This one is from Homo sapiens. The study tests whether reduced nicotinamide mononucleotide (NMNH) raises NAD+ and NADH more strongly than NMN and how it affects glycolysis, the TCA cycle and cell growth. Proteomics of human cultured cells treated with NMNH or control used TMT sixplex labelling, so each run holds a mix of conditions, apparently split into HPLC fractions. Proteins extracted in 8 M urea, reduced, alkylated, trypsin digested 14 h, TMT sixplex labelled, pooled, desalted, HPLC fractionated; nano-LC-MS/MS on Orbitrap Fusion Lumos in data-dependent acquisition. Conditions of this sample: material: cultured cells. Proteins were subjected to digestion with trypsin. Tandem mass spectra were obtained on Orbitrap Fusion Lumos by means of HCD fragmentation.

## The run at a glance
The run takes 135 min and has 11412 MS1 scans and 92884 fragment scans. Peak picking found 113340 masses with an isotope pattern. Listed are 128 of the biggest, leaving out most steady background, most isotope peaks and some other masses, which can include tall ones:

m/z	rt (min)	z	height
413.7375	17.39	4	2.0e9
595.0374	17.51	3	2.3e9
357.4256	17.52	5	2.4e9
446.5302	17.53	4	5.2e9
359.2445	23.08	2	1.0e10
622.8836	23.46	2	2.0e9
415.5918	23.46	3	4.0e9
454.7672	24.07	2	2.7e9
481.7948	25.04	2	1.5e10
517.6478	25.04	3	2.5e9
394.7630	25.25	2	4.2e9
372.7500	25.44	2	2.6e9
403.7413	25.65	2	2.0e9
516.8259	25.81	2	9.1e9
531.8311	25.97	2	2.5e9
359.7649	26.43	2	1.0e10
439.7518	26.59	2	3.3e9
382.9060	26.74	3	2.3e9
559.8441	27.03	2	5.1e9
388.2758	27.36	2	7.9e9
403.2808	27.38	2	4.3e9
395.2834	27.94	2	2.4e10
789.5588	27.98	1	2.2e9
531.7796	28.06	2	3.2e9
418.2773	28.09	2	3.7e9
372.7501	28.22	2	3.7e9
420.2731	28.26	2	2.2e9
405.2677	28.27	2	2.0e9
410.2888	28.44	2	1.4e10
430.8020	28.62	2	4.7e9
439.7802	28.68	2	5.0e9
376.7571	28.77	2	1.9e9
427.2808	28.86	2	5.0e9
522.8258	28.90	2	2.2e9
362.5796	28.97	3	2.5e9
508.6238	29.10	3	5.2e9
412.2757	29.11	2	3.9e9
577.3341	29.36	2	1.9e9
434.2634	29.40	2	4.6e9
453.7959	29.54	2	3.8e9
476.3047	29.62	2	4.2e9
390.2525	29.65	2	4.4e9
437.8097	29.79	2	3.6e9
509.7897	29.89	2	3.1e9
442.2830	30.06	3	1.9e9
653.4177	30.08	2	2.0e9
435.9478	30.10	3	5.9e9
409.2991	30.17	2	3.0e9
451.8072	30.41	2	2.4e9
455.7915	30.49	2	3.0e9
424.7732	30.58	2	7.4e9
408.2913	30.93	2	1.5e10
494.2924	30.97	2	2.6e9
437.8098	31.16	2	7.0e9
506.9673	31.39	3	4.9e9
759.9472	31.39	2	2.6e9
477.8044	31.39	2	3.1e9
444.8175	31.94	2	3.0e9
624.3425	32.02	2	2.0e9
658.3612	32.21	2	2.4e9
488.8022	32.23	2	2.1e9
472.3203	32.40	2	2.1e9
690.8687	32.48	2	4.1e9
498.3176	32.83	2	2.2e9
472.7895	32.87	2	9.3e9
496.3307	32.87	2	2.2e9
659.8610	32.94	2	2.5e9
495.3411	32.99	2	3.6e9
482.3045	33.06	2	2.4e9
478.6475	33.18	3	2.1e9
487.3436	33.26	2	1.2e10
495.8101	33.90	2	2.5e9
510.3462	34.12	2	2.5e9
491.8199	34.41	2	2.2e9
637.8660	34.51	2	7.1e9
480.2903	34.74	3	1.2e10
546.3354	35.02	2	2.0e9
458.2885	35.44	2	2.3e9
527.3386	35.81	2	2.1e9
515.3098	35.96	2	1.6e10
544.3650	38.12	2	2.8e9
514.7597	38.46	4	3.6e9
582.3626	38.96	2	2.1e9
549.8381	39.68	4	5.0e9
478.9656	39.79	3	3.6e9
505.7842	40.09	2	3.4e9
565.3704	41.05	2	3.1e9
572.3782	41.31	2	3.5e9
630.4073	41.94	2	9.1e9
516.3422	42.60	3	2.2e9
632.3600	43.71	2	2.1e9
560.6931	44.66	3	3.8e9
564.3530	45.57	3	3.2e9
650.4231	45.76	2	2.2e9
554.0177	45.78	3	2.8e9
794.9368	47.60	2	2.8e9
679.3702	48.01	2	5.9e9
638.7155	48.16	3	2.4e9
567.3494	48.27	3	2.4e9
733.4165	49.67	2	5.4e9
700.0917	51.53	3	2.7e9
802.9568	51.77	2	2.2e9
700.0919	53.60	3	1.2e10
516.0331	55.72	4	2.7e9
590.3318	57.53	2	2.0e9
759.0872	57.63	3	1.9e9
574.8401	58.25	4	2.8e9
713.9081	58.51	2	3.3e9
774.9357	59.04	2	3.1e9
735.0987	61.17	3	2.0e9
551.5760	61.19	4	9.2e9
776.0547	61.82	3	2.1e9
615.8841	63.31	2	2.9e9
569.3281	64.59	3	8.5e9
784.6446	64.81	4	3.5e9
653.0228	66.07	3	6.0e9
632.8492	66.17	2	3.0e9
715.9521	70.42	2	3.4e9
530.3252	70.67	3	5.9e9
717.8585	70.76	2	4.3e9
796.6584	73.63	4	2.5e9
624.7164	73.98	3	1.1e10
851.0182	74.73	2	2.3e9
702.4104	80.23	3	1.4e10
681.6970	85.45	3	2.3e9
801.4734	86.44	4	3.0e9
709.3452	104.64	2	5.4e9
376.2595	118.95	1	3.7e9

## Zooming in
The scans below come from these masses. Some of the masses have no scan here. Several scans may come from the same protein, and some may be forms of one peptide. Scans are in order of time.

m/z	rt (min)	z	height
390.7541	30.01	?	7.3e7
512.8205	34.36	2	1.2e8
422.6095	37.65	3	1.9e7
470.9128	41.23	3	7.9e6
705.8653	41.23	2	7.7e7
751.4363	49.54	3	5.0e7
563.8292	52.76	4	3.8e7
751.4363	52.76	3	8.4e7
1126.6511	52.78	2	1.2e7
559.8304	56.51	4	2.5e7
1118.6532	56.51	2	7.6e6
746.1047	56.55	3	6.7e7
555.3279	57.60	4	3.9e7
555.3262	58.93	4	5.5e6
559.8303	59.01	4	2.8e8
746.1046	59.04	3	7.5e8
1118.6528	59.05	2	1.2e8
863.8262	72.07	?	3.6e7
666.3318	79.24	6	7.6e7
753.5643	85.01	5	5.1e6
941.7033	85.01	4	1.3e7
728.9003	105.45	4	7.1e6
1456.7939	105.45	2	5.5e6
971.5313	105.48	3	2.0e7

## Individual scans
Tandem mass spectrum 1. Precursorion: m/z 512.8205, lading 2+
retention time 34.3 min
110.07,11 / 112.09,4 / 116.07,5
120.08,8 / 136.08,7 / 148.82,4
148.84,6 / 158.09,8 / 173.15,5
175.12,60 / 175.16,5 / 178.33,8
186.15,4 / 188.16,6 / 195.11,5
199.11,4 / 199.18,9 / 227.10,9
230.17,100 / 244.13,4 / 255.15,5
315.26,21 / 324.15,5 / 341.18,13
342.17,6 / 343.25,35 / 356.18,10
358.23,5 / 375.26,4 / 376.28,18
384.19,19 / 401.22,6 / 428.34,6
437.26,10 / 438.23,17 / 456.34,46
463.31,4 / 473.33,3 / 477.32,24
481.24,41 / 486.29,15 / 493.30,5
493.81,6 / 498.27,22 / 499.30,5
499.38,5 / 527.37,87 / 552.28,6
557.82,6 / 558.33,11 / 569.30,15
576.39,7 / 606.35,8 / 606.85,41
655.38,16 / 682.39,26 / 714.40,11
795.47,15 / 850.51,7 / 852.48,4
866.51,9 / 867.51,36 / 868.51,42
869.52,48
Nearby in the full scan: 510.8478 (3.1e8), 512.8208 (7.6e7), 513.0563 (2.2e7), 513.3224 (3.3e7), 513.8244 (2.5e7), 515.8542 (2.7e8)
Leading candidate: [+229.1629]-IIAPPER
Conf.: 0.95
Also possible: -
What each peak is:
112.09: Imm-R-NH3
158.09: y1-NH3
175.12: y1
230.17: whole tag
315.26: a1
324.15: int. PPE
343.25: b1
384.19: y3-NH3
401.22: y3
428.34: a2
456.34: b2
481.24: y4-NH3
498.27: y4
499.38: a3
527.37: b3
552.28: y5-NH3
569.30: y5
682.39: y6

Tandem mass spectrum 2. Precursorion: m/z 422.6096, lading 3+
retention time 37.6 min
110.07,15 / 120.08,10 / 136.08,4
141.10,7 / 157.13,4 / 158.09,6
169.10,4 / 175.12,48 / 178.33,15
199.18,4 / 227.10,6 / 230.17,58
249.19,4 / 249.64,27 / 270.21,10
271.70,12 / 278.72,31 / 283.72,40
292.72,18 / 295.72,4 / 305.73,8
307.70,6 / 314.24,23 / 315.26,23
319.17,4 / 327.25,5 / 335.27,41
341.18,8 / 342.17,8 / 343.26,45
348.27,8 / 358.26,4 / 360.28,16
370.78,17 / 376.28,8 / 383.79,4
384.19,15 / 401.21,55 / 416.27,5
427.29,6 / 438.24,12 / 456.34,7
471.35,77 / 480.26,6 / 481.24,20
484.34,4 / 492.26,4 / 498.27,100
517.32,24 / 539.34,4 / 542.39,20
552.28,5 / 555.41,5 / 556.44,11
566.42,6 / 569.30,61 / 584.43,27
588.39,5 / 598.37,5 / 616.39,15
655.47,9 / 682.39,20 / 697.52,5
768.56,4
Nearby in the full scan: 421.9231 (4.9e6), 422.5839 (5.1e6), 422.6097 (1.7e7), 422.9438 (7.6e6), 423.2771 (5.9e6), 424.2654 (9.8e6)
Compared with scan 1, the neutral mass is about 241.18 Da heavier. Shared peaks include that scan's y1, y3, y4, y5 and y6. Moved by the same mass: that scan's b1 to 584.43 (b3 here), b2 to 697.52 (b4 here), b3 to 768.56 (b5 here).
Leading candidate: IK[+229.1629]IIAPPER
Conf.: 0.99
Also possible: -
What each peak is:
141.10: int. AP-CO
158.09: y1-NH3
169.10: int. AP
175.12: y1
227.10: int. PE
230.17: whole tag
249.64: y4²⁺
283.72: b3-H2O²⁺
292.72: b3²⁺
384.19: y3-NH3
401.21: y3
471.35: b2
480.26: y4-H2O
481.24: y4-NH3
498.27: y4
552.28: y5-NH3
556.44: a3
566.42: b3-H2O
569.30: y5
584.43: b3
655.47: int. K[+229.1629]IIA
682.39: y6
697.52: b4
768.56: b5

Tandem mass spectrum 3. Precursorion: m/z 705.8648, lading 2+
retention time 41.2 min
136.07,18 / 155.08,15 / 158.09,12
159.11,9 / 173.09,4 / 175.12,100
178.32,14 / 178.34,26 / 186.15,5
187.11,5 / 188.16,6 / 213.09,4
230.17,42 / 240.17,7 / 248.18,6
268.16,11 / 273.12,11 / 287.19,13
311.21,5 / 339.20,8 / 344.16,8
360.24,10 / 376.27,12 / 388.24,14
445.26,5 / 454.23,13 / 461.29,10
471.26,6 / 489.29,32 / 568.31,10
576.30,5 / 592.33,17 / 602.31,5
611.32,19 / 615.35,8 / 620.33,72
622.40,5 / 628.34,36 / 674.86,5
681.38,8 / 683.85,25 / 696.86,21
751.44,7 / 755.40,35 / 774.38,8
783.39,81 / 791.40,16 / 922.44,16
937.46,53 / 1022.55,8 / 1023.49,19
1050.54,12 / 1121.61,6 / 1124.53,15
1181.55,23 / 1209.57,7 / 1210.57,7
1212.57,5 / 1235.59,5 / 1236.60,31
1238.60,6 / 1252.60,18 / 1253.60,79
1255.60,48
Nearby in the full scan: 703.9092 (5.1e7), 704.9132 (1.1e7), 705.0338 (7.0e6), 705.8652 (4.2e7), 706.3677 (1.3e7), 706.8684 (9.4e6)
Leading candidate: [+229.1629]-GTTMYPGIADR
Conf.: 0.99
Also possible: -
What each peak is:
136.07: Imm-Y
155.08: int. PG
158.09: y1-NH3
175.12: y1
230.17: whole tag
268.16: int. PGI
273.12: y2-NH3
287.19: b1
339.20: int. PGIA
344.16: y3-NH3
360.24: a2
388.24: b2
454.23: int. PGIAD
461.29: a3
489.29: b3
592.33: a4
602.31: b4-H2O
611.32: y6-NH3
620.33: b4
628.34: y6
696.86: parent-H2O²⁺
755.40: a5
774.38: y7-NH3
783.39: b5
791.40: y7
922.44: y8
937.46: b7
1022.55: a8
1023.49: y9
1050.54: b8
1124.53: y10
1236.60: b10

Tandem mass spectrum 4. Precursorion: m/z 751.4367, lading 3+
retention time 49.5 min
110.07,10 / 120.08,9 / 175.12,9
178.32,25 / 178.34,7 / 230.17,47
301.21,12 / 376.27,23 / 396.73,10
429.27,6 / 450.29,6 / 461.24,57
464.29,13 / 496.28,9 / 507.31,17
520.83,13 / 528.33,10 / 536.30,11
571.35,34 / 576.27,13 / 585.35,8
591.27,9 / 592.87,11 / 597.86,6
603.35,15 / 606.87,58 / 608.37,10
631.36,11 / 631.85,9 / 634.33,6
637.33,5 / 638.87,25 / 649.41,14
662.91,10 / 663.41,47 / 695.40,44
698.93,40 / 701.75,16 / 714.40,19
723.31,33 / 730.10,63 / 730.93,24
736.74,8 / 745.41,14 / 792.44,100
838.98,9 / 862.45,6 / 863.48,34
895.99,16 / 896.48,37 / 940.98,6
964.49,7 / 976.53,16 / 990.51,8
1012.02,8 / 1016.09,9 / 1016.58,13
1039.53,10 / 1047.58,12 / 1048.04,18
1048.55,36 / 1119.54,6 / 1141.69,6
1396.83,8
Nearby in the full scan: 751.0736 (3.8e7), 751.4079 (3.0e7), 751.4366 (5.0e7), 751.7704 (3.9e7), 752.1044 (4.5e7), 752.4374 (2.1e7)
Leading candidate: [+229.1629]-M[+15.9949]QK[+229.1629]EITALAPSTMK[+229.1629]
Conf.: 0.99
Also possible: -
What each peak is:
230.17: whole tag
376.27: y1
396.73: y5²⁺
496.28: b4²⁺
507.31: y2
603.35: b6²⁺
638.87: b7²⁺
730.10: parent-CH4SO³⁺
730.93: b9²⁺
792.44: y5
863.48: y6
1141.69: b6-CH4SO

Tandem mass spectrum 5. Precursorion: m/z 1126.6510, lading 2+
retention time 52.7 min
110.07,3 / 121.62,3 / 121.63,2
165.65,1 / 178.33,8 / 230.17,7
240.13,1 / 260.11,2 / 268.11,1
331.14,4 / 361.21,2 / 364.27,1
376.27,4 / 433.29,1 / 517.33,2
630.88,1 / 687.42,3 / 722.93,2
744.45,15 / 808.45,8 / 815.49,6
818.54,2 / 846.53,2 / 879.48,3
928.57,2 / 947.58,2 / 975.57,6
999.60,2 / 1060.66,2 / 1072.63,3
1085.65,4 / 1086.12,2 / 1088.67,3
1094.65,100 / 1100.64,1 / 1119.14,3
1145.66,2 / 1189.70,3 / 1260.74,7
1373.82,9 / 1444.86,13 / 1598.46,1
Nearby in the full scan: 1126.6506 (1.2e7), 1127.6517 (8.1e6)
Leading candidate: [+229.1629]-MQK[+229.1629]EITALAPSTM[+15.9949]K[+229.1629]
Conf.: 0.99
Also possible: -
What each peak is:
230.17: whole tag
361.21: b1
376.27: y1
630.88: b7²⁺
687.42: b8²⁺
722.93: b9²⁺
744.45: y5-CH4SO
808.45: y5
815.49: y6-CH4SO
818.54: a3
846.53: b3
879.48: y6
928.57: y7-CH4SO
975.57: b4
999.60: y8-CH4SO
1060.66: a5
1088.67: b5
1094.65: parent-CH4SO²⁺
1189.70: b6
1260.74: b7
1373.82: b8
1444.86: b9

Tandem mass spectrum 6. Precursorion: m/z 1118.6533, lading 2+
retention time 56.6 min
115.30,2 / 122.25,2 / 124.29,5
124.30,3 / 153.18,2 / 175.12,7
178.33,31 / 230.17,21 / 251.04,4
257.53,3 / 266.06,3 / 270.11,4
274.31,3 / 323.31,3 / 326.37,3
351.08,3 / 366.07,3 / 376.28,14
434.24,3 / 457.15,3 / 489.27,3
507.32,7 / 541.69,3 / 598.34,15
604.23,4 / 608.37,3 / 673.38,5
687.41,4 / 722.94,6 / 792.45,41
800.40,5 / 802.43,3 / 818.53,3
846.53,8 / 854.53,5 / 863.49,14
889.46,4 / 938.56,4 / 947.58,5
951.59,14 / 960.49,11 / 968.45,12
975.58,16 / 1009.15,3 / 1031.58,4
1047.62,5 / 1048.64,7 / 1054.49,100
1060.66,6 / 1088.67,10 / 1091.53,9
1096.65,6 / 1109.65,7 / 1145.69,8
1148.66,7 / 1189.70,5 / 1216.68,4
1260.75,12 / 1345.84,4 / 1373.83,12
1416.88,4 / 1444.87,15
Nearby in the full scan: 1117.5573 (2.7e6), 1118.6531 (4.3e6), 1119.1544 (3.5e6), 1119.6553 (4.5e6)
Compared with scan 5, this peptide measures about 16.00 Da lighter. The peaks in common include scan 5's b5, b6, b7, b8, b8²⁺, b9, b9²⁺ and y1. Moved by the same mass: that scan's y5 to 792.45, y6 to 863.49.
Leading candidate: [+229.1629]-MQK[+229.1629]EITALAPSTMK[+229.1629]
Conf.: 0.99
Also possible: -
What each peak is:
230.17: whole tag
376.28: y1
489.27: b2
507.32: y2
608.37: y3
687.41: b8²⁺
722.94: b9²⁺
792.45: y5
818.53: a3
846.53: b3
863.49: y6
938.56: y13²⁺
947.58: a4
975.58: b4
1047.62: y8
1060.66: a5
1088.67: b5
1109.65: parent-H2O²⁺
1148.66: y9
1189.70: b6
1260.75: b7
1345.84: a8
1373.83: b8
1416.88: a9
1444.87: b9

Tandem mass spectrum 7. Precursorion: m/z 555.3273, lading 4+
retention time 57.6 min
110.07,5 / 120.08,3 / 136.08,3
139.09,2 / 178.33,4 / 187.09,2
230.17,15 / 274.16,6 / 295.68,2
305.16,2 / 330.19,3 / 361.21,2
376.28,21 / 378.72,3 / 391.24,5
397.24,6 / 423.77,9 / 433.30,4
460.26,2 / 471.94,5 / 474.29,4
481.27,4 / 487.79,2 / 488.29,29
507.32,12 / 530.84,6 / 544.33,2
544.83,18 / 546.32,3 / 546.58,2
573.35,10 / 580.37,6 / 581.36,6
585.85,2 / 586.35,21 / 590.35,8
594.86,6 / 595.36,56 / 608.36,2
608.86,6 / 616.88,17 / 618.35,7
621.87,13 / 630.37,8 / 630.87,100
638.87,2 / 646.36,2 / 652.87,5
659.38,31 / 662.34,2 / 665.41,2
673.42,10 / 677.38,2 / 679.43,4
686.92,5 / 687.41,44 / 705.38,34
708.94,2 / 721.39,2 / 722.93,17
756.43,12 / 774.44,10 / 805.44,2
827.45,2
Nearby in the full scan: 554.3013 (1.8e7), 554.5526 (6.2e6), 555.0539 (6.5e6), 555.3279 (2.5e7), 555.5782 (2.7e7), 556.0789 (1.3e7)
Compared with scan 6, this peptide measures about 18.01 Da lighter. The peaks in common include that scan's b8²⁺, b9²⁺, y1 and y2. Shifted by that mass: scan 6's y3 to 590.35, y5 to 774.44.
Leading candidate: [+229.1629]-MQK[+229.1629]EITALAPST[-18.0106]MK[+229.1629]
Conf.: 0.60
Also possible: [+229.1629]-MQK[+229.1629]EITALAPS[-18.0106]TMK[+229.1629] (0.30)
These differ only in where the modification sits.
What each peak is (first sequence):
230.17: whole tag
295.68: y3²⁺
330.19: y4-H2O²⁺
361.21: b1
376.28: y1
378.72: y5-H2O²⁺
423.77: b3²⁺
488.29: b4²⁺
507.32: y2
544.83: b5²⁺
586.35: b6-H2O²⁺
590.35: y3
595.36: b6²⁺
621.87: b7-H2O²⁺
630.87: b7²⁺
659.38: y4-H2O
677.38: y4
687.41: b8²⁺
722.93: b9²⁺
756.43: y5-H2O
774.44: y5

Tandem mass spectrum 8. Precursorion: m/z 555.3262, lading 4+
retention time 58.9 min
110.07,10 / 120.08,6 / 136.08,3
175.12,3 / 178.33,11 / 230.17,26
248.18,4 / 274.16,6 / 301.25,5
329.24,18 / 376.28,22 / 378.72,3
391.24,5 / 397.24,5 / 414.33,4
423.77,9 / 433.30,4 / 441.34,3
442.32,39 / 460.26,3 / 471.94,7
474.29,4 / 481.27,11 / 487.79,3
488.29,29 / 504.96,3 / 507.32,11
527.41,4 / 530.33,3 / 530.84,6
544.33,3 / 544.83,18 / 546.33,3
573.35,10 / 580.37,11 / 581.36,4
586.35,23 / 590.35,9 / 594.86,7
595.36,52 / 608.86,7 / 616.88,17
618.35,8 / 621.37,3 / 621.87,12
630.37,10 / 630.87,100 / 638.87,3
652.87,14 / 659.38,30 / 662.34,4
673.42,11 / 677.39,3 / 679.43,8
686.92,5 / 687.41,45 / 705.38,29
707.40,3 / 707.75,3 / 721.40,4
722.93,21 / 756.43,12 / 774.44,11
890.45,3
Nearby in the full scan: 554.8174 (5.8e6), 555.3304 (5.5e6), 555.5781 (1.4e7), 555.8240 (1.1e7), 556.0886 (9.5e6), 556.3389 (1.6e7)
Relative to scan 6, the neutral mass is about 18.02 Da lighter. The peaks in common include that scan's b8²⁺, b9²⁺, y1 and y2. Shifted by that mass: that scan's y3 to 590.35, y5 to 774.44.
Leading candidate: [+229.1629]-MQK[+229.1629]EITALAPST[-18.0106]MK[+229.1629]
Conf.: 0.80
Also possible: [+229.1629]-MQK[+229.1629]EITALAPS[-18.0106]TMK[+229.1629] (0.10)
These differ only in where the modification sits.
What each peak is (first sequence):
230.17: whole tag
376.28: y1
378.72: y5-H2O²⁺
423.77: b3²⁺
488.29: b4²⁺
507.32: y2
544.83: b5²⁺
586.35: b6-H2O²⁺
590.35: y3
595.36: b6²⁺
621.87: b7-H2O²⁺
630.87: b7²⁺
659.38: y4-H2O
677.39: y4
687.41: b8²⁺
722.93: b9²⁺
756.43: y5-H2O
774.44: y5

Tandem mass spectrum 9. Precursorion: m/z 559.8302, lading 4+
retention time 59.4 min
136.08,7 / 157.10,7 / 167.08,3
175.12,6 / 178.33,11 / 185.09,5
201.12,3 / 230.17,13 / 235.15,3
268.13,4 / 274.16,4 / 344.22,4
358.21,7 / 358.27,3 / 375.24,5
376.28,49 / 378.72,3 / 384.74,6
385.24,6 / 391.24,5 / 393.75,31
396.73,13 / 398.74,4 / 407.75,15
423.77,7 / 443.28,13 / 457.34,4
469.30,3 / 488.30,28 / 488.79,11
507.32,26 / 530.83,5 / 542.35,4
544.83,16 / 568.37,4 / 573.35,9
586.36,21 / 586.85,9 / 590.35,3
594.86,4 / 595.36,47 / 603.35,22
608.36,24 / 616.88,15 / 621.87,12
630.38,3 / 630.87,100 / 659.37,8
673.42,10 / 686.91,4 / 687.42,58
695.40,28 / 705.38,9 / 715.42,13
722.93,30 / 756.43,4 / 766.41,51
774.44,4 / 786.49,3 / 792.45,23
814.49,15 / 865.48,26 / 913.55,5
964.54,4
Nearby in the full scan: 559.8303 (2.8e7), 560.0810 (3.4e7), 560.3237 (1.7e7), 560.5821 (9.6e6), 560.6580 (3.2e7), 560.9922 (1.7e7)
Same neutral mass as scan 6, at another charge, but 3 min later. Shared peaks include scan 6's b8²⁺, b9²⁺, y1, y2, y3 and y5.
Leading candidate: [+229.1629]-MQK[+229.1629]EITALAPSTMK[+229.1629]
Conf.: 0.99
Also possible: -
What each peak is:
157.10: int. PS-CO
167.08: int. PS-H2O
185.09: int. PS
230.17: whole tag
358.27: y1-H2O
376.28: y1
396.73: y5²⁺
423.77: b3²⁺
488.79: y7²⁺
507.32: y2
544.83: b5²⁺
590.35: y3-H2O
595.36: b6²⁺
608.36: y3
621.87: b7-H2O²⁺
630.87: b7²⁺
687.42: b8²⁺
695.40: y4
722.93: b9²⁺
774.44: y5-H2O
792.45: y5

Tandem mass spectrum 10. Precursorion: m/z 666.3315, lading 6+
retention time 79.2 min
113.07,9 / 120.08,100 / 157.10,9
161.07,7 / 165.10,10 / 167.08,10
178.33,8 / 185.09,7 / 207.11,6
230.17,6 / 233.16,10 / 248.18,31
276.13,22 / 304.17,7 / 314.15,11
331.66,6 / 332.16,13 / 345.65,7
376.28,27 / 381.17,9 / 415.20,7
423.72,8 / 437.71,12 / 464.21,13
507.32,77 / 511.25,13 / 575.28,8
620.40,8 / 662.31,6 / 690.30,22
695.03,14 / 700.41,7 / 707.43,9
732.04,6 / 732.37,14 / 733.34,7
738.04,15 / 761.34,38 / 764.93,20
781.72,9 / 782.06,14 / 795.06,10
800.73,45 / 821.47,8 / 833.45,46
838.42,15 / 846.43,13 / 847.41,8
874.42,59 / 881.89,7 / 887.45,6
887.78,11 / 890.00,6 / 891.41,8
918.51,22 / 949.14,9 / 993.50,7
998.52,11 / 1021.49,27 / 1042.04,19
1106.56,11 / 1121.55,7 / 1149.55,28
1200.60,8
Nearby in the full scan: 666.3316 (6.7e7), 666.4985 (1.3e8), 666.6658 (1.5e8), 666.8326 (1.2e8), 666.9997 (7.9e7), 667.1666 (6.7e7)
Leading candidate: [+229.1629]-FRC[+57.0215]PEALFQPSFLGMESC[+57.0215]GIHETTFNSIMK[+229.1629]
Conf.: 0.60
Also possible: another sequence or form (0.40)
What each peak is:
120.08: Imm-F
230.17: whole tag
314.15: int. PSF-H2O
332.16: int. PSF
376.28: y1
507.32: y2
620.40: y3
707.43: y4
821.47: y5
846.43: b12-H2O²⁺

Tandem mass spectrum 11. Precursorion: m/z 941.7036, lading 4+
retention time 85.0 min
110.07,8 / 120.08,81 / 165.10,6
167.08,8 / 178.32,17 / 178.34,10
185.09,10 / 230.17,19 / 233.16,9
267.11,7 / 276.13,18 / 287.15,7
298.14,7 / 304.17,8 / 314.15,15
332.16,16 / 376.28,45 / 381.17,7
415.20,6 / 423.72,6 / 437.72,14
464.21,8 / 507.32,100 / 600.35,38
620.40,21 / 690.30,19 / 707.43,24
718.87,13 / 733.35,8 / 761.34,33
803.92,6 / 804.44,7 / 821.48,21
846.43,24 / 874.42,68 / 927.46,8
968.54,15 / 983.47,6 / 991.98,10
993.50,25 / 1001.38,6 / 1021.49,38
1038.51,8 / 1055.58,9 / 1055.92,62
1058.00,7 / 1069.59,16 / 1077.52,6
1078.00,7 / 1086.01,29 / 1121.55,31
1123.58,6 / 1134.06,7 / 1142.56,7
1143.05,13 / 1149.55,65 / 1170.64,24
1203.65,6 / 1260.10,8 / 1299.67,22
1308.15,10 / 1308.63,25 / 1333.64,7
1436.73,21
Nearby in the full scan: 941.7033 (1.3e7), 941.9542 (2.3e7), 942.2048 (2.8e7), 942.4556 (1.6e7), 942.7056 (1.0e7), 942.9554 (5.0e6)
Leading candidate: FRC[+57.0215]PEALFQPSFLGMESC[+57.0215]GIHETTFNSIMK[+229.1629]
Conf.: 0.99
Also possible: -
What each peak is:
110.07: Imm-H
120.08: Imm-F
167.08: int. PS-H2O
185.09: int. PS
230.17: whole tag
267.11: int. HE
276.13: int. FQ
287.15: b2-NH3
298.14: int. PEA
314.15: int. PSF-H2O
332.16: int. PSF
376.28: y1
381.17: b6²⁺
437.72: b7²⁺
464.21: b3
507.32: y2
620.40: y3
690.30: b5
707.43: y4
718.87: y10²⁺
733.35: a6
761.34: b6
803.92: y12²⁺
804.44: y5-NH3
821.48: y5
846.43: a7
874.42: b7
927.46: y14²⁺
968.54: y6
983.47: y15-NH3²⁺
991.98: y15²⁺
993.50: a8
1021.49: b8
1069.59: y7
1086.01: y17²⁺
1121.55: a9
1142.56: y18²⁺
1143.05: y18²⁺ iso1
1149.55: b9
1170.64: y8
1333.64: b11
1436.73: y10

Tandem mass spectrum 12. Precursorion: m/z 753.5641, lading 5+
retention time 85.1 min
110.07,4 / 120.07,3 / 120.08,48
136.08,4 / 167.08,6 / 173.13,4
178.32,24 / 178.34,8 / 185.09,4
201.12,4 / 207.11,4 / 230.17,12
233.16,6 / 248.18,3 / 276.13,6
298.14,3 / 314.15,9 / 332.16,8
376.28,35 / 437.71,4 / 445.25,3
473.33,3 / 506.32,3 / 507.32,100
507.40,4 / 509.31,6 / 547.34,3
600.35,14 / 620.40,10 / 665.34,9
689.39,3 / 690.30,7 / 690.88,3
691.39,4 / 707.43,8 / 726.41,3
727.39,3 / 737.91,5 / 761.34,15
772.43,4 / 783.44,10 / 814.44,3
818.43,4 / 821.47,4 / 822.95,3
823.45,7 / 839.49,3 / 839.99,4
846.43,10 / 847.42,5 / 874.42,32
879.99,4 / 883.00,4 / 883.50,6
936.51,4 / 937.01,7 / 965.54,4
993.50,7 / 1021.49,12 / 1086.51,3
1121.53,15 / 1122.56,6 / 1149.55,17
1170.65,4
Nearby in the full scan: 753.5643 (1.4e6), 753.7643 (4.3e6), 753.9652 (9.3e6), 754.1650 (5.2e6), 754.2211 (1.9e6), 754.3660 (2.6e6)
The same neutral mass as scan 11, at another charge and at about the same time. Recurring here: that scan's b8, b9, y1, y2, y3, y4, y5 and y8.
Leading candidate: FRC[+57.0215]PEALFQPSFLGMESC[+57.0215]GIHETTFNSIMK[+229.1629]
Conf.: 0.90
Also possible: -
What each peak is:
110.07: Imm-H
120.08: Imm-F
167.08: int. PS-H2O
173.13: int. SI-CO
185.09: int. PS
201.12: int. SI
230.17: whole tag
276.13: int. FQ
298.14: int. PEA
314.15: int. PSF-H2O
332.16: int. PSF
376.28: y1
437.71: b7²⁺
507.32: y2
620.40: y3
690.30: b5
707.43: y4
761.34: b6
821.47: y5
846.43: a7
874.42: b7
993.50: a8
1021.49: b8
1149.55: b9
1170.65: y8

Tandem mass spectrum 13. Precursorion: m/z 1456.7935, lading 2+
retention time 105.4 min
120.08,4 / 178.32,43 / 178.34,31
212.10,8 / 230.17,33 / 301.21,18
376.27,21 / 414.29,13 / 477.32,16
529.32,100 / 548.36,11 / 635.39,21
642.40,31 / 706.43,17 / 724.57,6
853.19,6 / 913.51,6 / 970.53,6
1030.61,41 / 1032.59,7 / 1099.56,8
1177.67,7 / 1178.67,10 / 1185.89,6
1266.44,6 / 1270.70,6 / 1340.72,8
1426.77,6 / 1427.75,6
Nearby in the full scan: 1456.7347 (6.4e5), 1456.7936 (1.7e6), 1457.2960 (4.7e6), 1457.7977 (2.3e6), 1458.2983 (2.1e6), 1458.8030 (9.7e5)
Leading candidate: [+229.1629]-ALDLPSSGEGLAFFTFPNIASATK[+229.1629]
Conf.: 0.99
Also possible: -
What each peak is:
120.08: Imm-F
212.10: int. PN
230.17: whole tag
301.21: b1
376.27: y1
414.29: b2
477.32: y2
529.32: b3
548.36: y3
635.39: y4
642.40: b4
706.43: y5
913.51: b7
970.53: b8
1030.61: y8
1177.67: y9
1178.67: y9 iso1
1340.72: b12

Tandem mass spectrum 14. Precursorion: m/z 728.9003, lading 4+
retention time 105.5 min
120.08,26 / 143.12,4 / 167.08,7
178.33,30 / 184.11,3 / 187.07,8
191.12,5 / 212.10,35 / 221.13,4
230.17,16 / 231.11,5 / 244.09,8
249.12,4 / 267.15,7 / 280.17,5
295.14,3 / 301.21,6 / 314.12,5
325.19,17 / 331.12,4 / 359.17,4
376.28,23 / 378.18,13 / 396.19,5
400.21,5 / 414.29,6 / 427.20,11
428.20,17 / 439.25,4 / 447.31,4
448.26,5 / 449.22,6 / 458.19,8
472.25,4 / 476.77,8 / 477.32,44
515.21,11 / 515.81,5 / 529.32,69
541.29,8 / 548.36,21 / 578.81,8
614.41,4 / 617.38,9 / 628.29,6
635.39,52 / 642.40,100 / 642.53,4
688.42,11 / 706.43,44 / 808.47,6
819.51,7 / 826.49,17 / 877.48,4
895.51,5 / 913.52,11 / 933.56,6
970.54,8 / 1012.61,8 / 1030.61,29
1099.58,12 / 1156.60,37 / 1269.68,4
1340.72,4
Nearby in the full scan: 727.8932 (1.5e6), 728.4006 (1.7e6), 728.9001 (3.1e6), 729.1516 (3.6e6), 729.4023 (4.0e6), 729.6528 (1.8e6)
Same neutral mass as scan 13, in a different charge state and at about the same time. Recurring here: scan 13's b8, b12, y1, y2, y3, y4, y5 and y8.
Leading candidate: [+229.1629]-ALDLPSSGEGLAFFTFPNIASATK[+229.1629]
Conf.: 0.99
Also possible: -
What each peak is:
120.08: Imm-F
184.11: int. PN-CO
187.07: int. GE
212.10: int. PN
221.13: int. FT-CO
230.17: whole tag
231.11: int. FT-H2O
244.09: int. GEG
249.12: int. FT
267.15: int. FF-CO
295.14: int. FF
301.21: b1
325.19: int. PNI
331.12: int. SGEG
359.17: int. FPN
376.28: y1
414.29: b2
439.25: int. LDLP
458.19: int. PSSGE
472.25: int. FPNI
477.32: y2
515.21: int. PSSGEG
515.81: y8²⁺
529.32: b3
548.36: y3
617.38: y4-H2O
635.39: y4
642.40: b4
688.42: y5-H2O
706.43: y5
808.47: b6-H2O
819.51: y6
826.49: b6
895.51: b7-H2O
913.52: b7
933.56: y7
970.54: b8
1012.61: y8-H2O
1030.61: y8
1099.58: b9
1156.60: b10
1269.68: b11
1340.72: b12

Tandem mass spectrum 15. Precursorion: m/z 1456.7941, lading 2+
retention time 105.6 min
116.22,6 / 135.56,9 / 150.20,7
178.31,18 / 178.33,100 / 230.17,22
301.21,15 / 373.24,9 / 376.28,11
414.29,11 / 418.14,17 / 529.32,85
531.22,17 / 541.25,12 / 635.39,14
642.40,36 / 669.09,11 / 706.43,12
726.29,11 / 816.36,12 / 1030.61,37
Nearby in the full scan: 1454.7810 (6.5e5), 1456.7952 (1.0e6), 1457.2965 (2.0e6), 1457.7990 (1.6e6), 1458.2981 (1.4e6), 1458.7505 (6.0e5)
The same precursor as scan 13 and at about the same time. Shared peaks include scan 13's b1, b2, b3, b4, y1, y4, y5 and y8.
Leading candidate: [+229.1629]-ALDLPSSGEGLAFFTFPNIASATK[+229.1629]
Conf.: 0.90
Also possible: -
What each peak is:
230.17: whole tag
301.21: b1
376.28: y1
414.29: b2
529.32: b3
635.39: y4
642.40: b4
706.43: y5
1030.61: y8

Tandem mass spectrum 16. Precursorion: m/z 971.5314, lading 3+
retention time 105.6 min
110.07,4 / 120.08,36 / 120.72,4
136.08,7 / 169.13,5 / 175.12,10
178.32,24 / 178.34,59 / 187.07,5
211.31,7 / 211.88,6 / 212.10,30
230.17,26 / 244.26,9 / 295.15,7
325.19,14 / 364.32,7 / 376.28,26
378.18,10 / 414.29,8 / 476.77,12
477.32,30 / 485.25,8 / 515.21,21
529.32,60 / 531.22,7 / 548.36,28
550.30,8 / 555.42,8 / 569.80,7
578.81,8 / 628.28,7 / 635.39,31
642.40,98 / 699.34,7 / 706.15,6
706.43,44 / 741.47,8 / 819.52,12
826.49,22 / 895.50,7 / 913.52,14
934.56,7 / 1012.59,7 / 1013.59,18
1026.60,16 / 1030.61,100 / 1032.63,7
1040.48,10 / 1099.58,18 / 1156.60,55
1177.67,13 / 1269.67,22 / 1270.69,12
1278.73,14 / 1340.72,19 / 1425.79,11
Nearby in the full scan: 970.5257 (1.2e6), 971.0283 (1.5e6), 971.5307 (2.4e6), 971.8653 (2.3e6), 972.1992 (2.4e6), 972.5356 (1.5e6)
The same neutral mass as scan 13, at another charge and at about the same time. The peaks in common include scan 13's b12, y1, y2, y3, y4, y5, y8 and y9.
Leading candidate: [+229.1629]-ALDLPSSGEGLAFFTFPNIASATK[+229.1629]
Conf.: 0.99
Also possible: -
What each peak is:
120.08: Imm-F
187.07: int. GE
212.10: int. PN
230.17: whole tag
295.15: int. FF
325.19: int. PNI
376.28: y1
414.29: b2
477.32: y2
515.21: int. PSSGEG
529.32: b3
548.36: y3
635.39: y4
642.40: b4
706.43: y5
819.52: y6
826.49: b6
895.50: b7-H2O
913.52: b7
1012.59: y8-H2O
1013.59: y8-NH3
1030.61: y8
1099.58: b9
1156.60: b10
1177.67: y9
1269.67: b11
1278.73: y10
1340.72: b12
1425.79: y11

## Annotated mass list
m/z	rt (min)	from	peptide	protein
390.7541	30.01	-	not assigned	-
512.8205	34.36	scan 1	[+229.1629]-IIAPPER	ACTG1 (or a close relative)
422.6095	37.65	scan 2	IK[+229.1629]IIAPPER	ACTG1 (or a close relative)
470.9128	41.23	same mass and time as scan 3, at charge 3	[+229.1629]-GTTMYPGIADR	ACTG1 (or a close relative)
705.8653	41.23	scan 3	[+229.1629]-GTTMYPGIADR	ACTG1 (or a close relative)
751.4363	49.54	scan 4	[+229.1629]-M[+15.9949]QK[+229.1629]EITALAPSTMK[+229.1629]	ACTG1 (or a close relative)
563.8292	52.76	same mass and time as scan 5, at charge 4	[+229.1629]-MQK[+229.1629]EITALAPSTM[+15.9949]K[+229.1629]	ACTG1 (or a close relative)
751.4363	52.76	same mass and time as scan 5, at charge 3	[+229.1629]-MQK[+229.1629]EITALAPSTM[+15.9949]K[+229.1629]	ACTG1 (or a close relative)
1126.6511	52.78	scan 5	[+229.1629]-MQK[+229.1629]EITALAPSTM[+15.9949]K[+229.1629]	ACTG1 (or a close relative)
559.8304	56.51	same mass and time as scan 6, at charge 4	[+229.1629]-MQK[+229.1629]EITALAPSTMK[+229.1629]	ACTG1 (or a close relative)
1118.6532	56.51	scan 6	[+229.1629]-MQK[+229.1629]EITALAPSTMK[+229.1629]	ACTG1 (or a close relative)
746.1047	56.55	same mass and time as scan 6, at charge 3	[+229.1629]-MQK[+229.1629]EITALAPSTMK[+229.1629]	ACTG1 (or a close relative)
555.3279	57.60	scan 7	[+229.1629]-MQK[+229.1629]EITALAPST[-18.0106]MK[+229.1629] (site uncertain)	ACTG1 (or a close relative)
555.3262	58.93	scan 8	[+229.1629]-MQK[+229.1629]EITALAPST[-18.0106]MK[+229.1629] (site uncertain)	ACTG1 (or a close relative)
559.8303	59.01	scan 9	[+229.1629]-MQK[+229.1629]EITALAPSTMK[+229.1629]	ACTG1 (or a close relative)
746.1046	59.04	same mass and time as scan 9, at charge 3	[+229.1629]-MQK[+229.1629]EITALAPSTMK[+229.1629]	ACTG1 (or a close relative)
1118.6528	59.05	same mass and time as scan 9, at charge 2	[+229.1629]-MQK[+229.1629]EITALAPSTMK[+229.1629]	ACTG1 (or a close relative)
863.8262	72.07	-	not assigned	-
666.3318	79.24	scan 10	[+229.1629]-FRC[+57.0215]PEALFQPSFLGMESC[+57.0215]GIHETTFNSIMK[+229.1629] (uncertain)	ACTG1 (or a close relative), if the peptide is right
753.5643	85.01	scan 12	FRC[+57.0215]PEALFQPSFLGMESC[+57.0215]GIHETTFNSIMK[+229.1629]	ACTG1 (or a close relative)
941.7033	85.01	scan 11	FRC[+57.0215]PEALFQPSFLGMESC[+57.0215]GIHETTFNSIMK[+229.1629]	ACTG1 (or a close relative)
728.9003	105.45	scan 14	[+229.1629]-ALDLPSSGEGLAFFTFPNIASATK[+229.1629]	HMOX1
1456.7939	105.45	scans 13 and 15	[+229.1629]-ALDLPSSGEGLAFFTFPNIASATK[+229.1629]	HMOX1
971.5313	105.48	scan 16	[+229.1629]-ALDLPSSGEGLAFFTFPNIASATK[+229.1629]	HMOX1

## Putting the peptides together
- Scans 1, 2, 3, 4, 5, 6, 7, 8, 9, 11 and 12: 5 peptides of Actin, cytoplasmic 2 (ACTG1, P63261). These scans cover residues 255-284 and 302-335 of its 375 residues. Each could also come from a close relative. Scan 10 may belong here too.